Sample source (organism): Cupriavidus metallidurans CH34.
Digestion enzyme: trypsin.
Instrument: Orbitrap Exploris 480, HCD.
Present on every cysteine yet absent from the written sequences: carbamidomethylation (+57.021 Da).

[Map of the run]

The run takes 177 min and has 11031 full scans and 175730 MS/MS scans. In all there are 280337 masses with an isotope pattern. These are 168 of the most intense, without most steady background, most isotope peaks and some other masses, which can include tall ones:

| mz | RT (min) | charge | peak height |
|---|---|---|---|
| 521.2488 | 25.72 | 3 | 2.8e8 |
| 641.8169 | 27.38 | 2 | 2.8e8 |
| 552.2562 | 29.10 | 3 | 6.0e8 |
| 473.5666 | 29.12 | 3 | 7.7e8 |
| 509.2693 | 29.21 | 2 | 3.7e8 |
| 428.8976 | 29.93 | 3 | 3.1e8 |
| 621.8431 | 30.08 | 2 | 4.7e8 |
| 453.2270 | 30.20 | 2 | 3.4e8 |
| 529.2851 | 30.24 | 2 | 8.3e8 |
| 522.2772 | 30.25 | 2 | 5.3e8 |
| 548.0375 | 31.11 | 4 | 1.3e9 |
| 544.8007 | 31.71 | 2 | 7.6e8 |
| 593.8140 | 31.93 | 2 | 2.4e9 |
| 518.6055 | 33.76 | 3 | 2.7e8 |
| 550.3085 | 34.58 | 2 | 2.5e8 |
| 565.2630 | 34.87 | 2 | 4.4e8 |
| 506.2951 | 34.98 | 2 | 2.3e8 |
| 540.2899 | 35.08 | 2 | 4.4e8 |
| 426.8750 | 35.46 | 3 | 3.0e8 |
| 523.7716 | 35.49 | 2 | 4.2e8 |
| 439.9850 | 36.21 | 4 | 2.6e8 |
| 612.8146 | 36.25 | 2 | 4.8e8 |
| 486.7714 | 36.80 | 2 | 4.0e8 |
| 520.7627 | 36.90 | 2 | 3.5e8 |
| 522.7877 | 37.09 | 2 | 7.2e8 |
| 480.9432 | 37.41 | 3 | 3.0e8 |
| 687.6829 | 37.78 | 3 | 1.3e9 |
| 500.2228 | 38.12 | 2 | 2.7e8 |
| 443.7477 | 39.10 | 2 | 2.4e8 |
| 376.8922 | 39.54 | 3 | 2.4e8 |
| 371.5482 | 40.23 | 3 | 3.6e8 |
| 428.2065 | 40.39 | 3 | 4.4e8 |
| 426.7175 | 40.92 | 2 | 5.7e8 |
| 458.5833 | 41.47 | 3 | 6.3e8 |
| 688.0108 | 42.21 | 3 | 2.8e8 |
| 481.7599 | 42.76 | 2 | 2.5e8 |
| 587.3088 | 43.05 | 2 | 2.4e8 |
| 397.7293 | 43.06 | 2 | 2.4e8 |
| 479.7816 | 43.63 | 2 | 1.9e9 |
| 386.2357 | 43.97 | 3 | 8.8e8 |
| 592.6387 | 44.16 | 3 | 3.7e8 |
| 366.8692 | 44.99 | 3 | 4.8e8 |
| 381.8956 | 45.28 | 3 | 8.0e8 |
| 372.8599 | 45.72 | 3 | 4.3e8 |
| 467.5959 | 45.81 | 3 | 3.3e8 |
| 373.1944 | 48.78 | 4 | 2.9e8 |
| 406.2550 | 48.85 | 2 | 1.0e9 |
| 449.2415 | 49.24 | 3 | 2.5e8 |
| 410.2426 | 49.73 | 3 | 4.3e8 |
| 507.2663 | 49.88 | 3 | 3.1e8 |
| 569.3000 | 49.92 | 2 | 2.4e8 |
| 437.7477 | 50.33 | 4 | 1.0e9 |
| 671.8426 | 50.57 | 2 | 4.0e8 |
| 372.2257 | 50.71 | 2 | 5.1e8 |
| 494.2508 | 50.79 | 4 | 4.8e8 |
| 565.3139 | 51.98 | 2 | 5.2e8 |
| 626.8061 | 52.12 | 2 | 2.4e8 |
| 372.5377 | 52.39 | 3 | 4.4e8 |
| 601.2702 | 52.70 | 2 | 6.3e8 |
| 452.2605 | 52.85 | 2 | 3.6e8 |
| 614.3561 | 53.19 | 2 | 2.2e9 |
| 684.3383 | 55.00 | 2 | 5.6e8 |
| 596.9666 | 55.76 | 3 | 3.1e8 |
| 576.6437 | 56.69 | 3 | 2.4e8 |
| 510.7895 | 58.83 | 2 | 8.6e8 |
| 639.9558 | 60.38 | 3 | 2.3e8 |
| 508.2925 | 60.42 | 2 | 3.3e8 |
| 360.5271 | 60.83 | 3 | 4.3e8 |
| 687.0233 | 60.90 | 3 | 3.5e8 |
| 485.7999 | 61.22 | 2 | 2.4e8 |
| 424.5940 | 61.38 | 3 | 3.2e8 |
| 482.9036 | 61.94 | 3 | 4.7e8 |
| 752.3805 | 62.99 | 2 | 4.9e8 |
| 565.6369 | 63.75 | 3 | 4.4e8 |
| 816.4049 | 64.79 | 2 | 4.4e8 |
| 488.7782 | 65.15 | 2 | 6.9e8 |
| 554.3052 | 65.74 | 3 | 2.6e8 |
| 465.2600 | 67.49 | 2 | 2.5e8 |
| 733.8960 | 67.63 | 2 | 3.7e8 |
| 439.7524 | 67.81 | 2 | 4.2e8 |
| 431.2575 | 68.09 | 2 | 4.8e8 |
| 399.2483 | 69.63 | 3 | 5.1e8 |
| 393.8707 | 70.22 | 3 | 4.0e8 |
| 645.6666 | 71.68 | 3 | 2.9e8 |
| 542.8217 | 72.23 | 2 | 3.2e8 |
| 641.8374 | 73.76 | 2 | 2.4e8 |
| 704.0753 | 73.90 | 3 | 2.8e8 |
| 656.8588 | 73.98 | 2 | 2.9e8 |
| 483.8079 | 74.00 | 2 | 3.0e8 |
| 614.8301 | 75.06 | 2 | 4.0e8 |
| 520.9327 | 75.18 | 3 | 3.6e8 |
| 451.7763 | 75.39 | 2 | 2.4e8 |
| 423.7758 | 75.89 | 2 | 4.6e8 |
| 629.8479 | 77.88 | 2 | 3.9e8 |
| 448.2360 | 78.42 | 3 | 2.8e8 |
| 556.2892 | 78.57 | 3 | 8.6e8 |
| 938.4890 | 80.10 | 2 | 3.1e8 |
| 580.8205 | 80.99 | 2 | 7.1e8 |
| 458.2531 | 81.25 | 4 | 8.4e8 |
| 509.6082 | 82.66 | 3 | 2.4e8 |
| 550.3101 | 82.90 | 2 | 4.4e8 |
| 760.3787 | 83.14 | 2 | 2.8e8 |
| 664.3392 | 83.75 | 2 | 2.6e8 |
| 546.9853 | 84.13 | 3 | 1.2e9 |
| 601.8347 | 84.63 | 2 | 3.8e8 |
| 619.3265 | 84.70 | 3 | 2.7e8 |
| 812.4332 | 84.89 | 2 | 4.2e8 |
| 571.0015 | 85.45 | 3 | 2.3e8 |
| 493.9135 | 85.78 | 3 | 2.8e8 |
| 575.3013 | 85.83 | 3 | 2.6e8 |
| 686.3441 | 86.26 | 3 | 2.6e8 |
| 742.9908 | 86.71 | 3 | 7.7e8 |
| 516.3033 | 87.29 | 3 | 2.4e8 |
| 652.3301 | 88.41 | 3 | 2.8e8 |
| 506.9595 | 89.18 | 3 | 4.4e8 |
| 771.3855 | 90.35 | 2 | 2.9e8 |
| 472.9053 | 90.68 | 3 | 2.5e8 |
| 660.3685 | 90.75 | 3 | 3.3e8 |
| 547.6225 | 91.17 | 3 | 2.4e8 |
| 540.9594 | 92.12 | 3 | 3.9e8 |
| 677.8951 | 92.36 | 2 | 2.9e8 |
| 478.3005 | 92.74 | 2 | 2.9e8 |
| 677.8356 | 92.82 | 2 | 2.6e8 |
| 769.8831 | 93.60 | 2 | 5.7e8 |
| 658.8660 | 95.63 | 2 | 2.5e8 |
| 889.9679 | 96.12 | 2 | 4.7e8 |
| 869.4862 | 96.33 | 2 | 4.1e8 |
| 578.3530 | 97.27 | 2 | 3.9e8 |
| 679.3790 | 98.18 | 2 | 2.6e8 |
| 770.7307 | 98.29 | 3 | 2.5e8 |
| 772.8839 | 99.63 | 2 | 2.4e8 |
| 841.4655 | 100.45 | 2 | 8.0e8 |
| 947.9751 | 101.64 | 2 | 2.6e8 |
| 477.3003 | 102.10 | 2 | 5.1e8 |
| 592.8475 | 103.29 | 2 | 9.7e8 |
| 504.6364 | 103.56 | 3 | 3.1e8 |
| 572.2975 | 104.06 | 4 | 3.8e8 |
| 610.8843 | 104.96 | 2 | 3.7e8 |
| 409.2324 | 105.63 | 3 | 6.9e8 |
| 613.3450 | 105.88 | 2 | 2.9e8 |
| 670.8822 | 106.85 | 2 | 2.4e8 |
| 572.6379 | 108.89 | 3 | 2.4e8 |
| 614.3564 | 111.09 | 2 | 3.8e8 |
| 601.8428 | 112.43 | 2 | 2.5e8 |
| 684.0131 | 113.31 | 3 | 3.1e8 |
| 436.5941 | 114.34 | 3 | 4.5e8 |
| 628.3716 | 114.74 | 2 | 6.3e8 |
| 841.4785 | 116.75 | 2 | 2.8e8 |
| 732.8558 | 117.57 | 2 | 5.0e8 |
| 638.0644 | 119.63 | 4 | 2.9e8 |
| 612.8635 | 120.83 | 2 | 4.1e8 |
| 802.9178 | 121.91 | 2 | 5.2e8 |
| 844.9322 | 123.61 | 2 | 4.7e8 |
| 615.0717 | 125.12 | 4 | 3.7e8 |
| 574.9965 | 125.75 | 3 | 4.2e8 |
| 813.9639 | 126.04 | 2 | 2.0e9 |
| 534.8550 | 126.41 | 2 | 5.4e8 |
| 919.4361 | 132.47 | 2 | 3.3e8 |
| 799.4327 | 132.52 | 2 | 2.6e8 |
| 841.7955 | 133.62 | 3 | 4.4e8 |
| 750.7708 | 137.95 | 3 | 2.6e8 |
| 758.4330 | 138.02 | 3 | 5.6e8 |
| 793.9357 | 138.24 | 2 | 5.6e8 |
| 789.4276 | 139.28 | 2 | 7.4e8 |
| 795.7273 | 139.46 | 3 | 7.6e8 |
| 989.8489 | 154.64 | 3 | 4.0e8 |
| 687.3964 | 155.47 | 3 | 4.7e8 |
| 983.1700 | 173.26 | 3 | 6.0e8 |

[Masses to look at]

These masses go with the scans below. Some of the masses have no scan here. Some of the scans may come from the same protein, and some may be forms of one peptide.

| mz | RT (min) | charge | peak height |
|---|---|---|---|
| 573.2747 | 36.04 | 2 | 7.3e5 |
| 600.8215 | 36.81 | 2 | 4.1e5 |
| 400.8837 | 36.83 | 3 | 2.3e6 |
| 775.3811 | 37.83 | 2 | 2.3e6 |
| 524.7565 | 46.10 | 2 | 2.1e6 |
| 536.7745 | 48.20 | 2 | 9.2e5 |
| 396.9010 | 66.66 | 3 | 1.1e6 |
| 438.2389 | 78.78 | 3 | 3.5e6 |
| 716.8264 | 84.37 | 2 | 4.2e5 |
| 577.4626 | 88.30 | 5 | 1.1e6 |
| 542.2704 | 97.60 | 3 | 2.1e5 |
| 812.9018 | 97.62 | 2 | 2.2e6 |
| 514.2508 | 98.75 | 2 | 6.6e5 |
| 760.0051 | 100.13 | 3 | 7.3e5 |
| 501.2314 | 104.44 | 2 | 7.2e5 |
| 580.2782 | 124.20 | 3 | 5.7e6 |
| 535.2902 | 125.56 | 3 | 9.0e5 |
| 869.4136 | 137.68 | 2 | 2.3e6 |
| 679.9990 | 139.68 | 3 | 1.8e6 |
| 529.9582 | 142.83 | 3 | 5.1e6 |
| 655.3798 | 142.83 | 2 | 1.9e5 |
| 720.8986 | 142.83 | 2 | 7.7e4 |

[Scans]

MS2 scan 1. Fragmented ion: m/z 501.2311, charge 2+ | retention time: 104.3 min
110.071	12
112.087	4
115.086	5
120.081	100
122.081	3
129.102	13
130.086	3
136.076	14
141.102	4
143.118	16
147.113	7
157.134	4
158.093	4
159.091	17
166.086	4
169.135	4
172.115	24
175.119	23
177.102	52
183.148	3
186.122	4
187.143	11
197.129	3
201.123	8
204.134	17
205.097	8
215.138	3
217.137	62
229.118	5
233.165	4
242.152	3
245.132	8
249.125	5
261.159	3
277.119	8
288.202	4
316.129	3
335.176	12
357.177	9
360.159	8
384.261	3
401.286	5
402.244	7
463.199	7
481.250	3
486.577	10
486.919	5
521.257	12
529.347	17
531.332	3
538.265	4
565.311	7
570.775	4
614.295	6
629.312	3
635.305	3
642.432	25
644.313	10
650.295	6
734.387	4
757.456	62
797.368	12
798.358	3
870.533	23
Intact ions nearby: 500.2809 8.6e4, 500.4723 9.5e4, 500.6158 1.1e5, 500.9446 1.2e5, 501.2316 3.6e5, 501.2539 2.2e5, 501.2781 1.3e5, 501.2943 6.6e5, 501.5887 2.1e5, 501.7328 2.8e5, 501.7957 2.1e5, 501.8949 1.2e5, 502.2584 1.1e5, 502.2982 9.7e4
Fragment assignments:
Imm-F	120.08
y1-H2O	129.10
y1-NH3	130.09
y1	147.11
Imm-W	159.09
a2	177.10
y2-H2O	186.12
y2	204.13
b2	205.10
y3	335.18
b4-H2O	463.20
y4	521.26
y5	650.30
y6	797.37
Possible peptides:
1. GFFEWMGK (99%)
Probably co-isolated: MLDIQLLR, charge 2, m/z 501.29; its peaks: y1 175.12, b2 245.13, y2 288.20, b3 360.16, y3 401.29, y4 529.35, y5 642.43, y6 757.46

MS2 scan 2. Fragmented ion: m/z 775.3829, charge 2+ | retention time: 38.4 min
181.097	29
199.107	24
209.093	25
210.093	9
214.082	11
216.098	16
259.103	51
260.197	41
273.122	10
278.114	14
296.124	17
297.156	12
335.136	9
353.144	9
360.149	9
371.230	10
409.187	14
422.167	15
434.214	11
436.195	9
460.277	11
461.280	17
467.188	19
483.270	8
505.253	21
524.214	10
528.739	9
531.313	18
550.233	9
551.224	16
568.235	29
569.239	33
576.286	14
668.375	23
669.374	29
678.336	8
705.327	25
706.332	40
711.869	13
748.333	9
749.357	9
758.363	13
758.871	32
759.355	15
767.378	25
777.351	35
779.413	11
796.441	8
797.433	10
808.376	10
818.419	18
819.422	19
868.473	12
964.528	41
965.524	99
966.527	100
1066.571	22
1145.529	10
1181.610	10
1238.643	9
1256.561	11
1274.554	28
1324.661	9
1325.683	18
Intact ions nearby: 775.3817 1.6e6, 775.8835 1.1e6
Fragment assignments: none
Possible peptides: unidentified

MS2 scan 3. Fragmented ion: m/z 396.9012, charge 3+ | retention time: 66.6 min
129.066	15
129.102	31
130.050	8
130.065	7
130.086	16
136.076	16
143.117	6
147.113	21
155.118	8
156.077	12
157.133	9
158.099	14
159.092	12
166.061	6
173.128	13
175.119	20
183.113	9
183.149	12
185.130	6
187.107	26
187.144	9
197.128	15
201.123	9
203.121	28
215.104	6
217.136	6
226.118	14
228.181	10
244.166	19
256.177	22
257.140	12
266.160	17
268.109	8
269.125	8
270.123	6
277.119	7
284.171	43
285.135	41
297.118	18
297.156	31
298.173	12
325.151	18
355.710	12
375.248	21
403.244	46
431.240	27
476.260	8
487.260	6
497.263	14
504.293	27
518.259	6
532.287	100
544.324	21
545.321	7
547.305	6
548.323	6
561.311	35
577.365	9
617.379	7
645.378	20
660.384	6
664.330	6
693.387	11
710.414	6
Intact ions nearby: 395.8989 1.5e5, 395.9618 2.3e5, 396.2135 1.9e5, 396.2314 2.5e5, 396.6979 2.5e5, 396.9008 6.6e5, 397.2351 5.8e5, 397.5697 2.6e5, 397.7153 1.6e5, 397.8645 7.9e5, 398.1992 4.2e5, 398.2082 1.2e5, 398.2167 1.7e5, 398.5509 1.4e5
Fragment assignments:
y1-H2O	129.10
y1-NH3	130.09
y1	147.11
a2	228.18
b2	256.18
y2-H2O	266.16
y2	284.17
a3	375.25
b3	403.24
y3	431.24
a4	504.29
b4	532.29
y4	544.32
a5	617.38
b5	645.38
Possible peptides:
1. RVFEIIFHK (99%)

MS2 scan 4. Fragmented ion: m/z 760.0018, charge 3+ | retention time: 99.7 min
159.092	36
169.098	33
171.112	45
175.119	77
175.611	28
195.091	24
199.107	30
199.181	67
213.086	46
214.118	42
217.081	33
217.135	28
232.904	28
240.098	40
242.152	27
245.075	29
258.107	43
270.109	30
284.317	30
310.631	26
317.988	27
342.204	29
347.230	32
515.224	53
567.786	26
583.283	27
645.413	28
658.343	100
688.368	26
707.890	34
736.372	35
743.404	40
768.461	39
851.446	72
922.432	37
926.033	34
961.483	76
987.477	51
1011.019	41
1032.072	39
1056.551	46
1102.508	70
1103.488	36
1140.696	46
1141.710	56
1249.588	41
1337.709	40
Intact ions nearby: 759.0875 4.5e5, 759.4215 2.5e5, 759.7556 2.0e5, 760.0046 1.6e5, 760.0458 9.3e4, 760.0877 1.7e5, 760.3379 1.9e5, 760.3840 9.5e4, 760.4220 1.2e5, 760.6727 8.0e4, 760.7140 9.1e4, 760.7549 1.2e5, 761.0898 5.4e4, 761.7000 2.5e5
Fragment assignments: none
Possible peptides: no peptide assigned

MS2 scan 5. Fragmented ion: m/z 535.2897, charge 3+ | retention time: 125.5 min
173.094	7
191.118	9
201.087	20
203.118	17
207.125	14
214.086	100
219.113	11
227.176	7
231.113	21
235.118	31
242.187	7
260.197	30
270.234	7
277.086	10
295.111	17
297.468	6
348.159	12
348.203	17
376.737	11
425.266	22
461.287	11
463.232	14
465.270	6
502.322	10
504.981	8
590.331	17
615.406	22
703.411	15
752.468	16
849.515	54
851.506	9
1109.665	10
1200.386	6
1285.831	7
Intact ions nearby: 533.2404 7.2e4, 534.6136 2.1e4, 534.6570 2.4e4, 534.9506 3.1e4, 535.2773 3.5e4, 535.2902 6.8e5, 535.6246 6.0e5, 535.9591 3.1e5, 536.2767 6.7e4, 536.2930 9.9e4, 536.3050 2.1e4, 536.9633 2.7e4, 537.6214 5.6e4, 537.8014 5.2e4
Fragment assignments:
b2-CH4SO	231.11
y2-H2O	242.19
y2	260.20
b2	295.11
int(LPH)	348.20
y6 2+	376.74
y7 2+	425.27
int(LPHL)	461.29
y4	502.32
int(PHLLE)	590.33
y5	615.41
int(PHLLEL)	703.41
y6	752.47
y7	849.52
y9	1109.67
Possible peptides:
1. FM[+15.9949]EAFLPHLLELK (99%)

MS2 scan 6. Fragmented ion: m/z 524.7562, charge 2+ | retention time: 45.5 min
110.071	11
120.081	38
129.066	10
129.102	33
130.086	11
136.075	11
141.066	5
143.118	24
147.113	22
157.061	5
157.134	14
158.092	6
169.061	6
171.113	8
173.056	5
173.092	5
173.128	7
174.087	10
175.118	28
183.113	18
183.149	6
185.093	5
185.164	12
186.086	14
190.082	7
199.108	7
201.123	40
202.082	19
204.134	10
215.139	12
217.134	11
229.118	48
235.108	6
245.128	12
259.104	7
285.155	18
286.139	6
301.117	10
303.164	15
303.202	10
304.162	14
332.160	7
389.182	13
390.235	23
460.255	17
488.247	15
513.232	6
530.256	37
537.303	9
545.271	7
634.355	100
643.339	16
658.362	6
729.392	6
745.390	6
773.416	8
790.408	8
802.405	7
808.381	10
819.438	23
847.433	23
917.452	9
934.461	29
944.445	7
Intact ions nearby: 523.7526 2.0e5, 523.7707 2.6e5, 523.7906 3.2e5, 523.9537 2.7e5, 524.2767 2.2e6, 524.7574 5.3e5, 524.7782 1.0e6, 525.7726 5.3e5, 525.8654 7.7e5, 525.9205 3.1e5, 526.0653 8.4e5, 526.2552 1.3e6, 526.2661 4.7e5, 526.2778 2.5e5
Fragment assignments:
Imm-F	120.08
y1-NH3	158.09
a2	174.09
y1	175.12
b2	202.08
b3	259.10
y2	304.16
y4-NH3	513.23
y4	530.26
y5	643.34
y6	790.41
y7	847.43
y8	934.46
Possible peptides:
1. NSGFLPEER (99%)

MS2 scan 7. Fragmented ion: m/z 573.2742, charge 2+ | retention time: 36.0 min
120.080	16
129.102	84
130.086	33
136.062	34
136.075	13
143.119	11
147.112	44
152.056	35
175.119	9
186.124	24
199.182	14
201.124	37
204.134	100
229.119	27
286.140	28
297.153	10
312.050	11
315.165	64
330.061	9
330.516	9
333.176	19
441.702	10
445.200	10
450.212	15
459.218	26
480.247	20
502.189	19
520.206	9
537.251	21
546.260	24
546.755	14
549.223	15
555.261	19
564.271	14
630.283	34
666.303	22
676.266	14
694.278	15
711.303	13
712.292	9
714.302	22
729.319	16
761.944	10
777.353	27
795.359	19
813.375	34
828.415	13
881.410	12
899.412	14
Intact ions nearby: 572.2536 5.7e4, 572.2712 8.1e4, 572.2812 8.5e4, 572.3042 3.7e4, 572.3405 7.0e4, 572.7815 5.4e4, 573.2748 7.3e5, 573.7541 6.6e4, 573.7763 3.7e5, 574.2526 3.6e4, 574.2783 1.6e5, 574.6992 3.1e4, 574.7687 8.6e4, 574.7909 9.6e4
Fragment assignments:
Imm-F	120.08
y1-H2O	129.10
y1-NH3	130.09
y1	147.11
b2	186.12
y2	204.13
y4	537.25
precursor-H2O 2+	564.27
y5	666.30
y6-H2O	795.36
y6	813.38
Possible peptides:
1. KGFFEWM[+15.9949]GK (99%)

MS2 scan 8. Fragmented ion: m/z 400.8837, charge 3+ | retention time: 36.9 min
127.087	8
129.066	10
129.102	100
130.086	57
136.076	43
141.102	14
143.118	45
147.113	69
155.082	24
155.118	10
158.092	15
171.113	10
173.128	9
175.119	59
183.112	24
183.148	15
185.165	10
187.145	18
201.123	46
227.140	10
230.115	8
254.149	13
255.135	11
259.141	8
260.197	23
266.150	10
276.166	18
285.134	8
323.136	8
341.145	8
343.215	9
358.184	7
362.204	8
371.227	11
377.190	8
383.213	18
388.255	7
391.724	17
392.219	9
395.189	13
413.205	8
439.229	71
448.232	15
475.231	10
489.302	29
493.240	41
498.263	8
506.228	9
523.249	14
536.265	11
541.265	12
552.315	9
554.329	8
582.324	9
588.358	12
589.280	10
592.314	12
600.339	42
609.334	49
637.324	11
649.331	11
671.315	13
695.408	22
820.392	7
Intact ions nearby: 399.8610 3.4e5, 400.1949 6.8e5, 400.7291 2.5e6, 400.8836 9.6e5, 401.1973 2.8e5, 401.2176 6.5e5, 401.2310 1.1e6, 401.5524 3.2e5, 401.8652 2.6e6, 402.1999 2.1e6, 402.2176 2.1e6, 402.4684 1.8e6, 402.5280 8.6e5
Fragment assignments:
Imm-Y	136.08
y1-NH3	158.09
y1	175.12
y2-NH3	259.14
y2	276.17
y10 3+	358.18
y7 2+	383.21
y3	439.23
b5-H2O	475.23
b5	493.24
y4	552.32
b6	592.31
y5	609.33
b7	649.33
Possible peptides:
1. KGYSGVGLYTR (99%)

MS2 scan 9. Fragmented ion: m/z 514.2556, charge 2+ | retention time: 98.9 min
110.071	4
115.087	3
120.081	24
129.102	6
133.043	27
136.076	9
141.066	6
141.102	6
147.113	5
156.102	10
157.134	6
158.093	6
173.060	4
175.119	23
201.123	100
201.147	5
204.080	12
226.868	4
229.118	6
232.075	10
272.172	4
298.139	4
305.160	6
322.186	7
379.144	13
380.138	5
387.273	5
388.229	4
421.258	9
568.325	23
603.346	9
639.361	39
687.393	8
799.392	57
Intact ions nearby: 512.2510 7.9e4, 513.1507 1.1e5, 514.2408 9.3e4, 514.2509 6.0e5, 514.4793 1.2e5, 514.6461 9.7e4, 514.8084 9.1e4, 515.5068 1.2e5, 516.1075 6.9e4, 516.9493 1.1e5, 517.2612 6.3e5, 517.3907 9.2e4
Fragment assignments:
Imm-F	120.08
Imm-C(cam)	133.04
y1-NH3	158.09
y1	175.12
a2	201.12
int(CA-CO)	204.08
b2	229.12
int(CA)	232.08
y2-NH3	305.16
y2	322.19
int(CAF)	379.14
y3	421.26
y4	568.33
y5	639.36
y6	799.39
Possible peptides:
1. DICAFVFR (99%)

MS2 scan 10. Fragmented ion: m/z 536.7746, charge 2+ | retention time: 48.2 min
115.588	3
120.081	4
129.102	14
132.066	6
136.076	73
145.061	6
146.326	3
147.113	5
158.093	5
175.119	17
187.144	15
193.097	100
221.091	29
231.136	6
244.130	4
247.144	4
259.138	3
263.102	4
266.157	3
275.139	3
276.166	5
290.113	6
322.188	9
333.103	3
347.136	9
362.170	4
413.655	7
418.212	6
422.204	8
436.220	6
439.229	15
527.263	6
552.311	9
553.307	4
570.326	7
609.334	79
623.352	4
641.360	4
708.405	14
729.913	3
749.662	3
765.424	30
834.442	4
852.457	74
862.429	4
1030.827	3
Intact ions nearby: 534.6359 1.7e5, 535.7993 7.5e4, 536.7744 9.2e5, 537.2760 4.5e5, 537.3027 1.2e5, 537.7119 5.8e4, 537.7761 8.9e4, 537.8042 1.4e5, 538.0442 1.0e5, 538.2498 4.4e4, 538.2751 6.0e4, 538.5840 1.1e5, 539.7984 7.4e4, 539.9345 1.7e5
Against scan 8, the neutral mass is about 128.09 Da lighter. The peaks in common include scan 8's y1, y2, y3, y4 and y5.
Fragment assignments:
Imm-Y	136.08
int(SG)	145.06
y1-NH3	158.09
y1	175.12
a2	193.10
b2	221.09
int(SGV)	244.13
y2-NH3	259.14
y2	276.17
b3-H2O	290.11
b4-H2O	347.14
y3-NH3	422.20
y3	439.23
y4	552.31
y5	609.33
y6	708.41
y7	765.42
y8-H2O	834.44
y8	852.46
Possible peptides:
1. GYSGVGLYTR (99%)

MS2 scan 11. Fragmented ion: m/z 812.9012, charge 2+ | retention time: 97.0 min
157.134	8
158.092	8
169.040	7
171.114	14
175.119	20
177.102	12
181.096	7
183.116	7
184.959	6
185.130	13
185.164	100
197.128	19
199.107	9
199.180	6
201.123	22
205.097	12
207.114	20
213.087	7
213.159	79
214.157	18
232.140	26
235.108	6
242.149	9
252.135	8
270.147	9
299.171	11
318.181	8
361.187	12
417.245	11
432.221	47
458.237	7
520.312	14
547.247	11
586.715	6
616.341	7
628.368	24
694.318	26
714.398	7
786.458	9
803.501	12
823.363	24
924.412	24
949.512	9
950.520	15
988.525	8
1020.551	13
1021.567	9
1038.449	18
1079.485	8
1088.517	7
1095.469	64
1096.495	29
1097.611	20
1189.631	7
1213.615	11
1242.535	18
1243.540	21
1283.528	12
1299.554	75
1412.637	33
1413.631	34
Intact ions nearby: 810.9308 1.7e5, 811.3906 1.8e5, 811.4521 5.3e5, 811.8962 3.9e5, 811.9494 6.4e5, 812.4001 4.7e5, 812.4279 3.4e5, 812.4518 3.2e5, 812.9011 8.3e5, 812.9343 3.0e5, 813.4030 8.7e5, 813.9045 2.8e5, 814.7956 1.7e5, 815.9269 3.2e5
Fragment assignments:
y1-NH3	158.09
int(IG)	171.11
y1	175.12
int(GF-CO)	177.10
a2	185.16
int(GF)	205.10
b2	213.16
y2	232.14
int(IGF)	318.18
y3	361.19
y4	432.22
y5	547.25
y6	694.32
y7	823.36
y8	924.41
y9	1038.45
y10	1095.47
y11	1242.54
y11 isotope	1243.54
y12	1299.55
y13	1412.64
y13 isotope	1413.63
Possible peptides:
1. VIIGFGNTEFDAEGR (99%)

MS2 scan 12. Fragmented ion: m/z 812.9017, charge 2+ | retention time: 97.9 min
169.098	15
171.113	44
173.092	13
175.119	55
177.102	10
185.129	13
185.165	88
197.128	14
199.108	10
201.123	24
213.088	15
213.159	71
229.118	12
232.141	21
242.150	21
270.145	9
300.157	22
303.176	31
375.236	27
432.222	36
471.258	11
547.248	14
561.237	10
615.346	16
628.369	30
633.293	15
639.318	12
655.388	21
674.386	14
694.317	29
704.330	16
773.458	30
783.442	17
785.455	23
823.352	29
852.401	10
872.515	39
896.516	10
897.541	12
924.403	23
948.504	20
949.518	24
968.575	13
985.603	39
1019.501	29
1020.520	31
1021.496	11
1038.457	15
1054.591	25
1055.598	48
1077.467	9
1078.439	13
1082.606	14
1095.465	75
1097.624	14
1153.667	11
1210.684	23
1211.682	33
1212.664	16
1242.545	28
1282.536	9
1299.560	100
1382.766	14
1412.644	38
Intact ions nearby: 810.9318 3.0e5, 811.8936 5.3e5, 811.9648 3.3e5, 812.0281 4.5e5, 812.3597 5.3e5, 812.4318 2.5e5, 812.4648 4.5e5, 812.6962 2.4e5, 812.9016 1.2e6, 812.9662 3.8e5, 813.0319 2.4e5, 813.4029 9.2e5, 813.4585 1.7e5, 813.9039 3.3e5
Same precursor as scan 11. Recurring here: that scan's y6, y7, y8, y9, y10, y11, y12 and y13.
Fragment assignments:
y1	175.12
a2	185.17
b2	213.16
y2	232.14
y4	432.22
y5	547.25
y6	694.32
y7	823.35
y8	924.40
y9	1038.46
y10-H2O	1077.47
y10-NH3	1078.44
y10	1095.47
y11	1242.55
y12-NH3	1282.54
y12	1299.56
y13	1412.64
Possible peptides:
1. VIIGFGNTEFDAEGR (99%)
Probably co-isolated: AVELGVSAIQPLQAAR, charge 2, m/z 811.97; its peaks: b2 171.11, b3 300.16, y6 655.39, y7 783.44, y11 1153.67, y12 1210.68

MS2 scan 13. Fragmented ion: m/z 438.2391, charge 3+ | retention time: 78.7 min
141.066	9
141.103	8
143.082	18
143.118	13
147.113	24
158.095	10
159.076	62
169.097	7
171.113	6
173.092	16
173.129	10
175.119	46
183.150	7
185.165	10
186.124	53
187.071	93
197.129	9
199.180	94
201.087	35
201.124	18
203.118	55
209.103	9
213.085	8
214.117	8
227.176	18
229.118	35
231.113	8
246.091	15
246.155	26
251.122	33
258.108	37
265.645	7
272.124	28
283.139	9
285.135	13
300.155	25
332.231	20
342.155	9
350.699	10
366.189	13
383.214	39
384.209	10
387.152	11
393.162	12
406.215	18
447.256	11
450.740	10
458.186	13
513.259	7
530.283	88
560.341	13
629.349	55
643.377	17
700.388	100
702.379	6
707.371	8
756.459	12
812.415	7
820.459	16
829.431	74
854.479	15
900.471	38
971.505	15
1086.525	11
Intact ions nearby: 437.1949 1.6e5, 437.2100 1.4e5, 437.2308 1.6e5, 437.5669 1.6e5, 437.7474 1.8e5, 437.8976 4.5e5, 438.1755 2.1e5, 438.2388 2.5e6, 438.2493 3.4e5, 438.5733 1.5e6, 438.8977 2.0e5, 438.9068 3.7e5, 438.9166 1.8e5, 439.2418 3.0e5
Fragment assignments:
int(AA)	143.08
int(AV-CO)	143.12
y1-NH3	158.10
int(DA-CO)	159.08
int(AV)	171.11
int(AE-CO)	173.09
y1	175.12
int(DA)	187.07
a2	199.18
int(AE)	201.09
int(LD-CO)	201.12
int(HA)	209.10
b2	227.18
int(LD)	229.12
y2	246.16
int(DAA)	258.11
y4 2+	265.65
int(AAE)	272.12
int(FH)	285.14
int(LDA)	300.16
y6 2+	350.70
y3-NH3	366.19
y3	383.21
int(DAAE)	387.15
y7-H2O 2+	406.22
y8 2+	450.74
y4-NH3	513.26
y4	530.28
y5	629.35
y6	700.39
y7	829.43
y8	900.47
y9	971.51
y10	1086.53
Possible peptides:
1. ILDAAEAVFHAR (99%)
Probably co-isolated: FMNVLM[+15.9949]LDGKK, charge 3, m/z 437.90; its peaks: y1 147.11, y3 332.23, b3 393.16, y4 447.26, y5 560.34, y6 707.37, y7 820.46

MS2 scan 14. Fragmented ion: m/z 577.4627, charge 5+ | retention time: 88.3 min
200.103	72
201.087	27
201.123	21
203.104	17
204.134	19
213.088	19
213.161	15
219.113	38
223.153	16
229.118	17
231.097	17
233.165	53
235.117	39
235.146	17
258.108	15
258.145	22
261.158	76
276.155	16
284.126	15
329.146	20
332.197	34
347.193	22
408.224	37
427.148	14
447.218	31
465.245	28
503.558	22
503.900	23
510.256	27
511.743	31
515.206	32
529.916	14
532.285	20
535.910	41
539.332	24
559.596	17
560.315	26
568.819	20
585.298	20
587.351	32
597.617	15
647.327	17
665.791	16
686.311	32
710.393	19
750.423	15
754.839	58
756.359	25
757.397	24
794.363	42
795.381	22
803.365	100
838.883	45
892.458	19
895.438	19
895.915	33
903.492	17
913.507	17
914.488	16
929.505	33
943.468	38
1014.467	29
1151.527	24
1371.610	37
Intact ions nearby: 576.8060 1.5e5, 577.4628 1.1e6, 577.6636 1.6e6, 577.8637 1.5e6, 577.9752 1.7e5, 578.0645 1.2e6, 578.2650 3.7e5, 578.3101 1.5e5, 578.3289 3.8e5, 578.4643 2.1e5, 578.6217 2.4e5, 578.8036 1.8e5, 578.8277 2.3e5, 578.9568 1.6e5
Fragment assignments:
b2	200.10
y2-H2O	258.15
y2	276.16
b3	329.15
int(AFL)	332.20
y3	347.19
y12 3+	503.56
y4	510.26
b5	515.21
y13 3+	535.91
y14 3+	559.60
y11 2+	686.31
y12 2+	754.84
y13-H2O 2+	794.36
y13 2+	803.37
y14 2+	838.88
y8	1014.47
y9	1151.53
y11	1371.61
Possible peptides:
1. AQEADMTEAFLAPHGYHGYFHYAEK (99%)

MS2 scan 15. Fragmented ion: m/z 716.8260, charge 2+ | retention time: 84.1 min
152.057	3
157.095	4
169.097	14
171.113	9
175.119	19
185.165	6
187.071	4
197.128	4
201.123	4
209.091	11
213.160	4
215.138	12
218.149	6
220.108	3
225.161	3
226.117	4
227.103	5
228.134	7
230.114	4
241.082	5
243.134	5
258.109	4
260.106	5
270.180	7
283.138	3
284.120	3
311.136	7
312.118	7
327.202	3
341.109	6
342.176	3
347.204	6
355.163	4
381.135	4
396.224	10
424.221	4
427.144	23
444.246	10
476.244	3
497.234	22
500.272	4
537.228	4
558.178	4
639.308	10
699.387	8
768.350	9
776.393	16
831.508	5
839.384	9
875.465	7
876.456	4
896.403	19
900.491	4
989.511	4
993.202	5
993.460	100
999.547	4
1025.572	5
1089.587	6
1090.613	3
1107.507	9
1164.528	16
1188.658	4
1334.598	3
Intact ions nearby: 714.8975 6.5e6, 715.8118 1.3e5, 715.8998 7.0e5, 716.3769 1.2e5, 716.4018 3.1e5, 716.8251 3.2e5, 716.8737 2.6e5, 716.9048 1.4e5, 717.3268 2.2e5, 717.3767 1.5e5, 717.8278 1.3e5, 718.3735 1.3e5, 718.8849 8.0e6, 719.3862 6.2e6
Fragment assignments:
b2	241.08
a3	284.12
b3	312.12
b4	427.14
y4-NH3	500.27
b5	558.18
y6	776.39
y7	875.47
Possible peptides:
1. [-17.0265]-QEADMVCVQELK (90%)

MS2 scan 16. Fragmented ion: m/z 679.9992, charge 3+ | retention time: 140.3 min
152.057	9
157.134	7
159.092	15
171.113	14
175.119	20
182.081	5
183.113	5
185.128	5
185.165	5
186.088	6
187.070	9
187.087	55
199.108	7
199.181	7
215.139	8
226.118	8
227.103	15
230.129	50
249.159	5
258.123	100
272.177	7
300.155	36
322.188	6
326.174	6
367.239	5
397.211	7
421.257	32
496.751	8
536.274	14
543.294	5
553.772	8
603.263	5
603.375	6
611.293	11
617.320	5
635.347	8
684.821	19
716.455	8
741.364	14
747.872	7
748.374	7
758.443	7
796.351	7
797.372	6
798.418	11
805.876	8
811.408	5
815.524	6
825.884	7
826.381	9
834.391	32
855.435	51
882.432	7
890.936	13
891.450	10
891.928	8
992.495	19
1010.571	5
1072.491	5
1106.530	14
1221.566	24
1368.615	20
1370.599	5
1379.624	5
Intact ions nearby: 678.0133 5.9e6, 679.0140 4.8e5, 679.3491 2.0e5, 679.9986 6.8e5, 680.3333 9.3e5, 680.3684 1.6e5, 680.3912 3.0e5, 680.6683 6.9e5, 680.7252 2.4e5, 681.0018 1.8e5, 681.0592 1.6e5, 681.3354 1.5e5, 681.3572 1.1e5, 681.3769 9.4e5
Fragment assignments:
Imm-W	159.09
int(IG)	171.11
y1	175.12
int(GE)	187.07
a2	230.13
b2	258.12
int(IGE)	300.16
y2	322.19
y3	421.26
y8 2+	496.75
y4	536.27
y9 2+	553.77
y10 2+	611.29
y5	635.35
y11 2+	684.82
y12 2+	741.36
y13-NH3 2+	797.37
y6	798.42
y13 2+	805.88
y14-NH3 2+	825.88
y14-NH3 2+ isotope	826.38
y14 2+	834.39
y7	855.44
y15-NH3 2+	882.43
y15 2+	890.94
y8	992.50
y9	1106.53
y10	1221.57
y11	1368.62
Possible peptides:
1. AWIGELFDNHGYVDVFR (99%)

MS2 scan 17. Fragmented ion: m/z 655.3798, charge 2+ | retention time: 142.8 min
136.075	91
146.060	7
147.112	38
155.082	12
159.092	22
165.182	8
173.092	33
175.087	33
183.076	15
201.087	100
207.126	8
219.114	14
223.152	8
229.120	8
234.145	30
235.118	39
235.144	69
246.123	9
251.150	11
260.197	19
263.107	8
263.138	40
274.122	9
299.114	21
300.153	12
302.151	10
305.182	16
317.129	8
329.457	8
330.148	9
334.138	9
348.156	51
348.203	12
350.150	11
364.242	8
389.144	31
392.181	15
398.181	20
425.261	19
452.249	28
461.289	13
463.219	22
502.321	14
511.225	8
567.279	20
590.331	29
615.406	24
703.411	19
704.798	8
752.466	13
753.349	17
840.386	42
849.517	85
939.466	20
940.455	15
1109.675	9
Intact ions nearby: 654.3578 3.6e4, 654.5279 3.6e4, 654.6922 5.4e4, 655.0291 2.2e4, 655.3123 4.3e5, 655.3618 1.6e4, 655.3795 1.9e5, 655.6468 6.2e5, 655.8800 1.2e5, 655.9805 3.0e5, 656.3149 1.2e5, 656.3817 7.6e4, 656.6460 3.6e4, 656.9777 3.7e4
Compared with scan 5, the neutral mass is about 294.10 Da lighter. Shared peaks include scan 5's y2, y4, y5, y6, y7, y7 2+ and y9.
Fragment assignments:
y1	147.11
a2	173.09
b2-H2O	183.08
b2	201.09
y2	260.20
b3-H2O	330.15
b3	348.16
int(LPH)	348.20
y7 2+	425.26
int(LPHL)	461.29
y4	502.32
int(PHLLE)	590.33
y5	615.41
int(PHLLEL)	703.41
y6	752.47
y7	849.52
y9	1109.68
Possible peptides:
1. EAFLPHLLELK (99%)

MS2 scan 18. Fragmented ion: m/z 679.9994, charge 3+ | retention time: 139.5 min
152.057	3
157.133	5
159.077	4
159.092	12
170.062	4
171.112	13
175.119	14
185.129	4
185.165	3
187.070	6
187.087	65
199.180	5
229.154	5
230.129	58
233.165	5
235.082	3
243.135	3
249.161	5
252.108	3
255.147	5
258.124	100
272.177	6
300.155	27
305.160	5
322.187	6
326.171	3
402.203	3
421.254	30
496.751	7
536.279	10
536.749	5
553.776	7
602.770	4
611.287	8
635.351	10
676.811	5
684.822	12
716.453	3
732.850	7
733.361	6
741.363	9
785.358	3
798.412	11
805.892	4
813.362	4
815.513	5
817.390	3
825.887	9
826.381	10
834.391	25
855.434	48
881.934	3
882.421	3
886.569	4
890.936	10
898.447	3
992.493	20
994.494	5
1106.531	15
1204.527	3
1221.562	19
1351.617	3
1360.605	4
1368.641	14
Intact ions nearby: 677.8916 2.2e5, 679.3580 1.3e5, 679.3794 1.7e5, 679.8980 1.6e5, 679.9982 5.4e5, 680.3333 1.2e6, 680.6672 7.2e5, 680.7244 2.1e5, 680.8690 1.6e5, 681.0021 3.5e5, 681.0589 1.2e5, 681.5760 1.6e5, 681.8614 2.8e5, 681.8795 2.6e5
Same precursor as scan 16. Recurring here: that scan's y9 2+, y10, y10 2+, y11, y11 2+, y12 2+, y14 2+ and y15 2+.
Fragment assignments:
int(GE-CO)	159.08
Imm-W	159.09
int(IG)	171.11
y1	175.12
int(GE)	187.07
a2	230.13
int(EL)	243.14
int(NH)	252.11
b2	258.12
int(IGE)	300.16
y2-NH3	305.16
y2	322.19
y3	421.25
y8 2+	496.75
y4	536.28
y9 2+	553.78
y10-NH3 2+	602.77
y10 2+	611.29
y5	635.35
y11 2+	684.82
y12-NH3 2+	732.85
y12 2+	741.36
y6	798.41
y14-NH3 2+	825.89
y14-NH3 2+ isotope	826.38
y14 2+	834.39
y7	855.43
y15-H2O 2+	881.93
y15-NH3 2+	882.42
y15 2+	890.94
y8	992.49
y9	1106.53
y10-NH3	1204.53
y10	1221.56
y11-NH3	1351.62
y11	1368.64
Possible peptides:
1. AWIGELFDNHGYVDVFR (99%)

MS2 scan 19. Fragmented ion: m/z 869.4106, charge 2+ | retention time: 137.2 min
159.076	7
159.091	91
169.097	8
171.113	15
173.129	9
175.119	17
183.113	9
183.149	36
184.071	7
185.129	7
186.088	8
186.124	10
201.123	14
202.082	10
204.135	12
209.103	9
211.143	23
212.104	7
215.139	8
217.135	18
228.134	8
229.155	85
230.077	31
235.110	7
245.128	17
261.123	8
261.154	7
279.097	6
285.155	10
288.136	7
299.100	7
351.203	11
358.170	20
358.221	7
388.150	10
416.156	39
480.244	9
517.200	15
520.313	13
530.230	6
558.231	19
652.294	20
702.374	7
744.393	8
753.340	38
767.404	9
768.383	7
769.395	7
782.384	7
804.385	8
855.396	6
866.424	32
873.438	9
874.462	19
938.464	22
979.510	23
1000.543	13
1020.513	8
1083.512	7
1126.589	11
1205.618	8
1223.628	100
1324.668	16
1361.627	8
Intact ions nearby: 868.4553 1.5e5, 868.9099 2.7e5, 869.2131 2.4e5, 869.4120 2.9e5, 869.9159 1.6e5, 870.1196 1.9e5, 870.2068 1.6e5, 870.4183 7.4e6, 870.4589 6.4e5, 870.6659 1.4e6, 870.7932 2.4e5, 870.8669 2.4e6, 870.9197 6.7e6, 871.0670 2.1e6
Fragment assignments:
y2-H2O	211.14
y2	229.16
b2	235.11
b5	558.23
b8	855.40
b10	1083.51
b12	1361.63
Possible peptides:
1. FSDHAPLSIDYDFPL with an M+1 precursor (75%)

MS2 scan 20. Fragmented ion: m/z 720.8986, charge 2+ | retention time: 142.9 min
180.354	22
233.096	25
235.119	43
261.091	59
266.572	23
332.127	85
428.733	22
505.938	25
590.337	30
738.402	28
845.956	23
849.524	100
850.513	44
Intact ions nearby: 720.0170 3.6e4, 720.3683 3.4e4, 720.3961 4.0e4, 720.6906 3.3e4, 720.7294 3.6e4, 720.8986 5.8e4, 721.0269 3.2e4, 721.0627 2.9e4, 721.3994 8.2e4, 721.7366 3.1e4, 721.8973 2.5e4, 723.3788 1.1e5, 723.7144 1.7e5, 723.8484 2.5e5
Fragment assignments:
a2	233.10
int(PH)	235.12
b2	261.09
b3	332.13
y7	849.52
Possible peptides:
1. MEAFLPHLLELK (75%)

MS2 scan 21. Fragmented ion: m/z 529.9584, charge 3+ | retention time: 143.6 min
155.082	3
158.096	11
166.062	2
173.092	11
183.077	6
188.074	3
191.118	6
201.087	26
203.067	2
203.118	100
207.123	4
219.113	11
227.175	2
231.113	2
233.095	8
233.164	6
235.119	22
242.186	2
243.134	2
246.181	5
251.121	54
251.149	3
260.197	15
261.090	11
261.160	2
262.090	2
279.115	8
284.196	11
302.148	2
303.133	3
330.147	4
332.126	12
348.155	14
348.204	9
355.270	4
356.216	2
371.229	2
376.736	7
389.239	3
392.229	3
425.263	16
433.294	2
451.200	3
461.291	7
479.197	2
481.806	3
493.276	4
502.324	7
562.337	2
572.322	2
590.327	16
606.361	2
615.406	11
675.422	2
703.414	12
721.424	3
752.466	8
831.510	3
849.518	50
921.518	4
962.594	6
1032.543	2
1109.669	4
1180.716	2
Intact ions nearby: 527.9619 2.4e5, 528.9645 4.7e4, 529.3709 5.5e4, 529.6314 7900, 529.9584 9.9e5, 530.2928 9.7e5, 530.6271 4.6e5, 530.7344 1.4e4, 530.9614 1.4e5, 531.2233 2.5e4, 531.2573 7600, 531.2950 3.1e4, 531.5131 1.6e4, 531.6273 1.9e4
Relative to scan 5, this peptide measures about 15.99 Da lighter. Recurring here: that scan's y2, y4, y5, y6, y6 2+, y7, y7 2+ and y9. Moved by the same mass: scan 5's b2 to 279.12.
Fragment assignments:
y2-H2O	242.19
a2	251.12
y2	260.20
b2	279.12
int(EAF-H2O)	330.15
int(MEA)	332.13
int(EAF)	348.16
int(LPH)	348.20
int(LLE)	356.22
y3-H2O	371.23
y6 2+	376.74
y3	389.24
y7 2+	425.26
a4	451.20
b4	479.20
y8 2+	481.81
int(HLLE)	493.28
y4	502.32
int(PHLLE)	590.33
y5	615.41
int(PHLLEL)	703.41
y6	752.47
y7-H2O	831.51
y7	849.52
y8	962.59
y9	1109.67
y10	1180.72
Possible peptides:
1. FMEAFLPHLLELK (99%)

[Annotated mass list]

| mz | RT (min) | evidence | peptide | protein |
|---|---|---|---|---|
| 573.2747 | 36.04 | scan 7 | KGFFEWM[+15.9949]GK | xthA1 |
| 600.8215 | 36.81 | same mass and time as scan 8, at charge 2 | KGYSGVGLYTR | xthA1 |
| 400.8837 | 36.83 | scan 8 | KGYSGVGLYTR | xthA1 |
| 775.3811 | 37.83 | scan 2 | no label | - |
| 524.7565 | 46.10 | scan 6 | NSGFLPEER | xthA1 |
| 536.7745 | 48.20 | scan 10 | GYSGVGLYTR | xthA1 |
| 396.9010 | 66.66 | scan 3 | RVFEIIFHK | acrR |
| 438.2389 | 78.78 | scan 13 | ILDAAEAVFHAR | acrR |
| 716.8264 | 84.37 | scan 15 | [-17.0265]-QEADMVCVQELK | xthA1 |
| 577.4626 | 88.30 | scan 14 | AQEADMTEAFLAPHGYHGYFHYAEK | xthA1 |
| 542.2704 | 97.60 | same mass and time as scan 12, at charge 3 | VIIGFGNTEFDAEGR | xthA1 |
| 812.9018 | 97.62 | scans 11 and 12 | VIIGFGNTEFDAEGR | xthA1 |
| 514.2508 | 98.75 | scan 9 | DICAFVFR | acrR |
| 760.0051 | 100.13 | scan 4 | no label | - |
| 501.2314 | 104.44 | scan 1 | GFFEWMGK | xthA1 |
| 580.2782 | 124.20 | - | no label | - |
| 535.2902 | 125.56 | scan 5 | FM[+15.9949]EAFLPHLLELK | xthA1 |
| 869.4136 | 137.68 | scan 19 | FSDHAPLSIDYDFPL with an M+1 precursor (uncertain) | xthA1, if the peptide is right |
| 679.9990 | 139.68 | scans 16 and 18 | AWIGELFDNHGYVDVFR | xthA1 |
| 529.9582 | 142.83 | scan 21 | FMEAFLPHLLELK | xthA1 |
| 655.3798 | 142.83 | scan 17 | EAFLPHLLELK | xthA1 |
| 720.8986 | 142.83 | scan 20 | MEAFLPHLLELK (uncertain) | xthA1, if the peptide is right |

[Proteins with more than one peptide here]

- Scans 1, 5, 6, 7, 8, 10, 11, 12, 14, 15, 16, 17, 18 and 21: 11 peptides of Exodeoxyribonuclease III (xthA1, Q1LS41). These scans cover residues 18-74, 80-94, 126-138 and 168-193 of its 258 residues. Scans 19 and 20 may belong here too.
- Scans 3, 9 and 13: 3 peptides of DNA-binding transcriptional repressor (acrR, Q1LHB7). These scans cover residues 16-27, 91-98 and 108-116 of its 242 residues.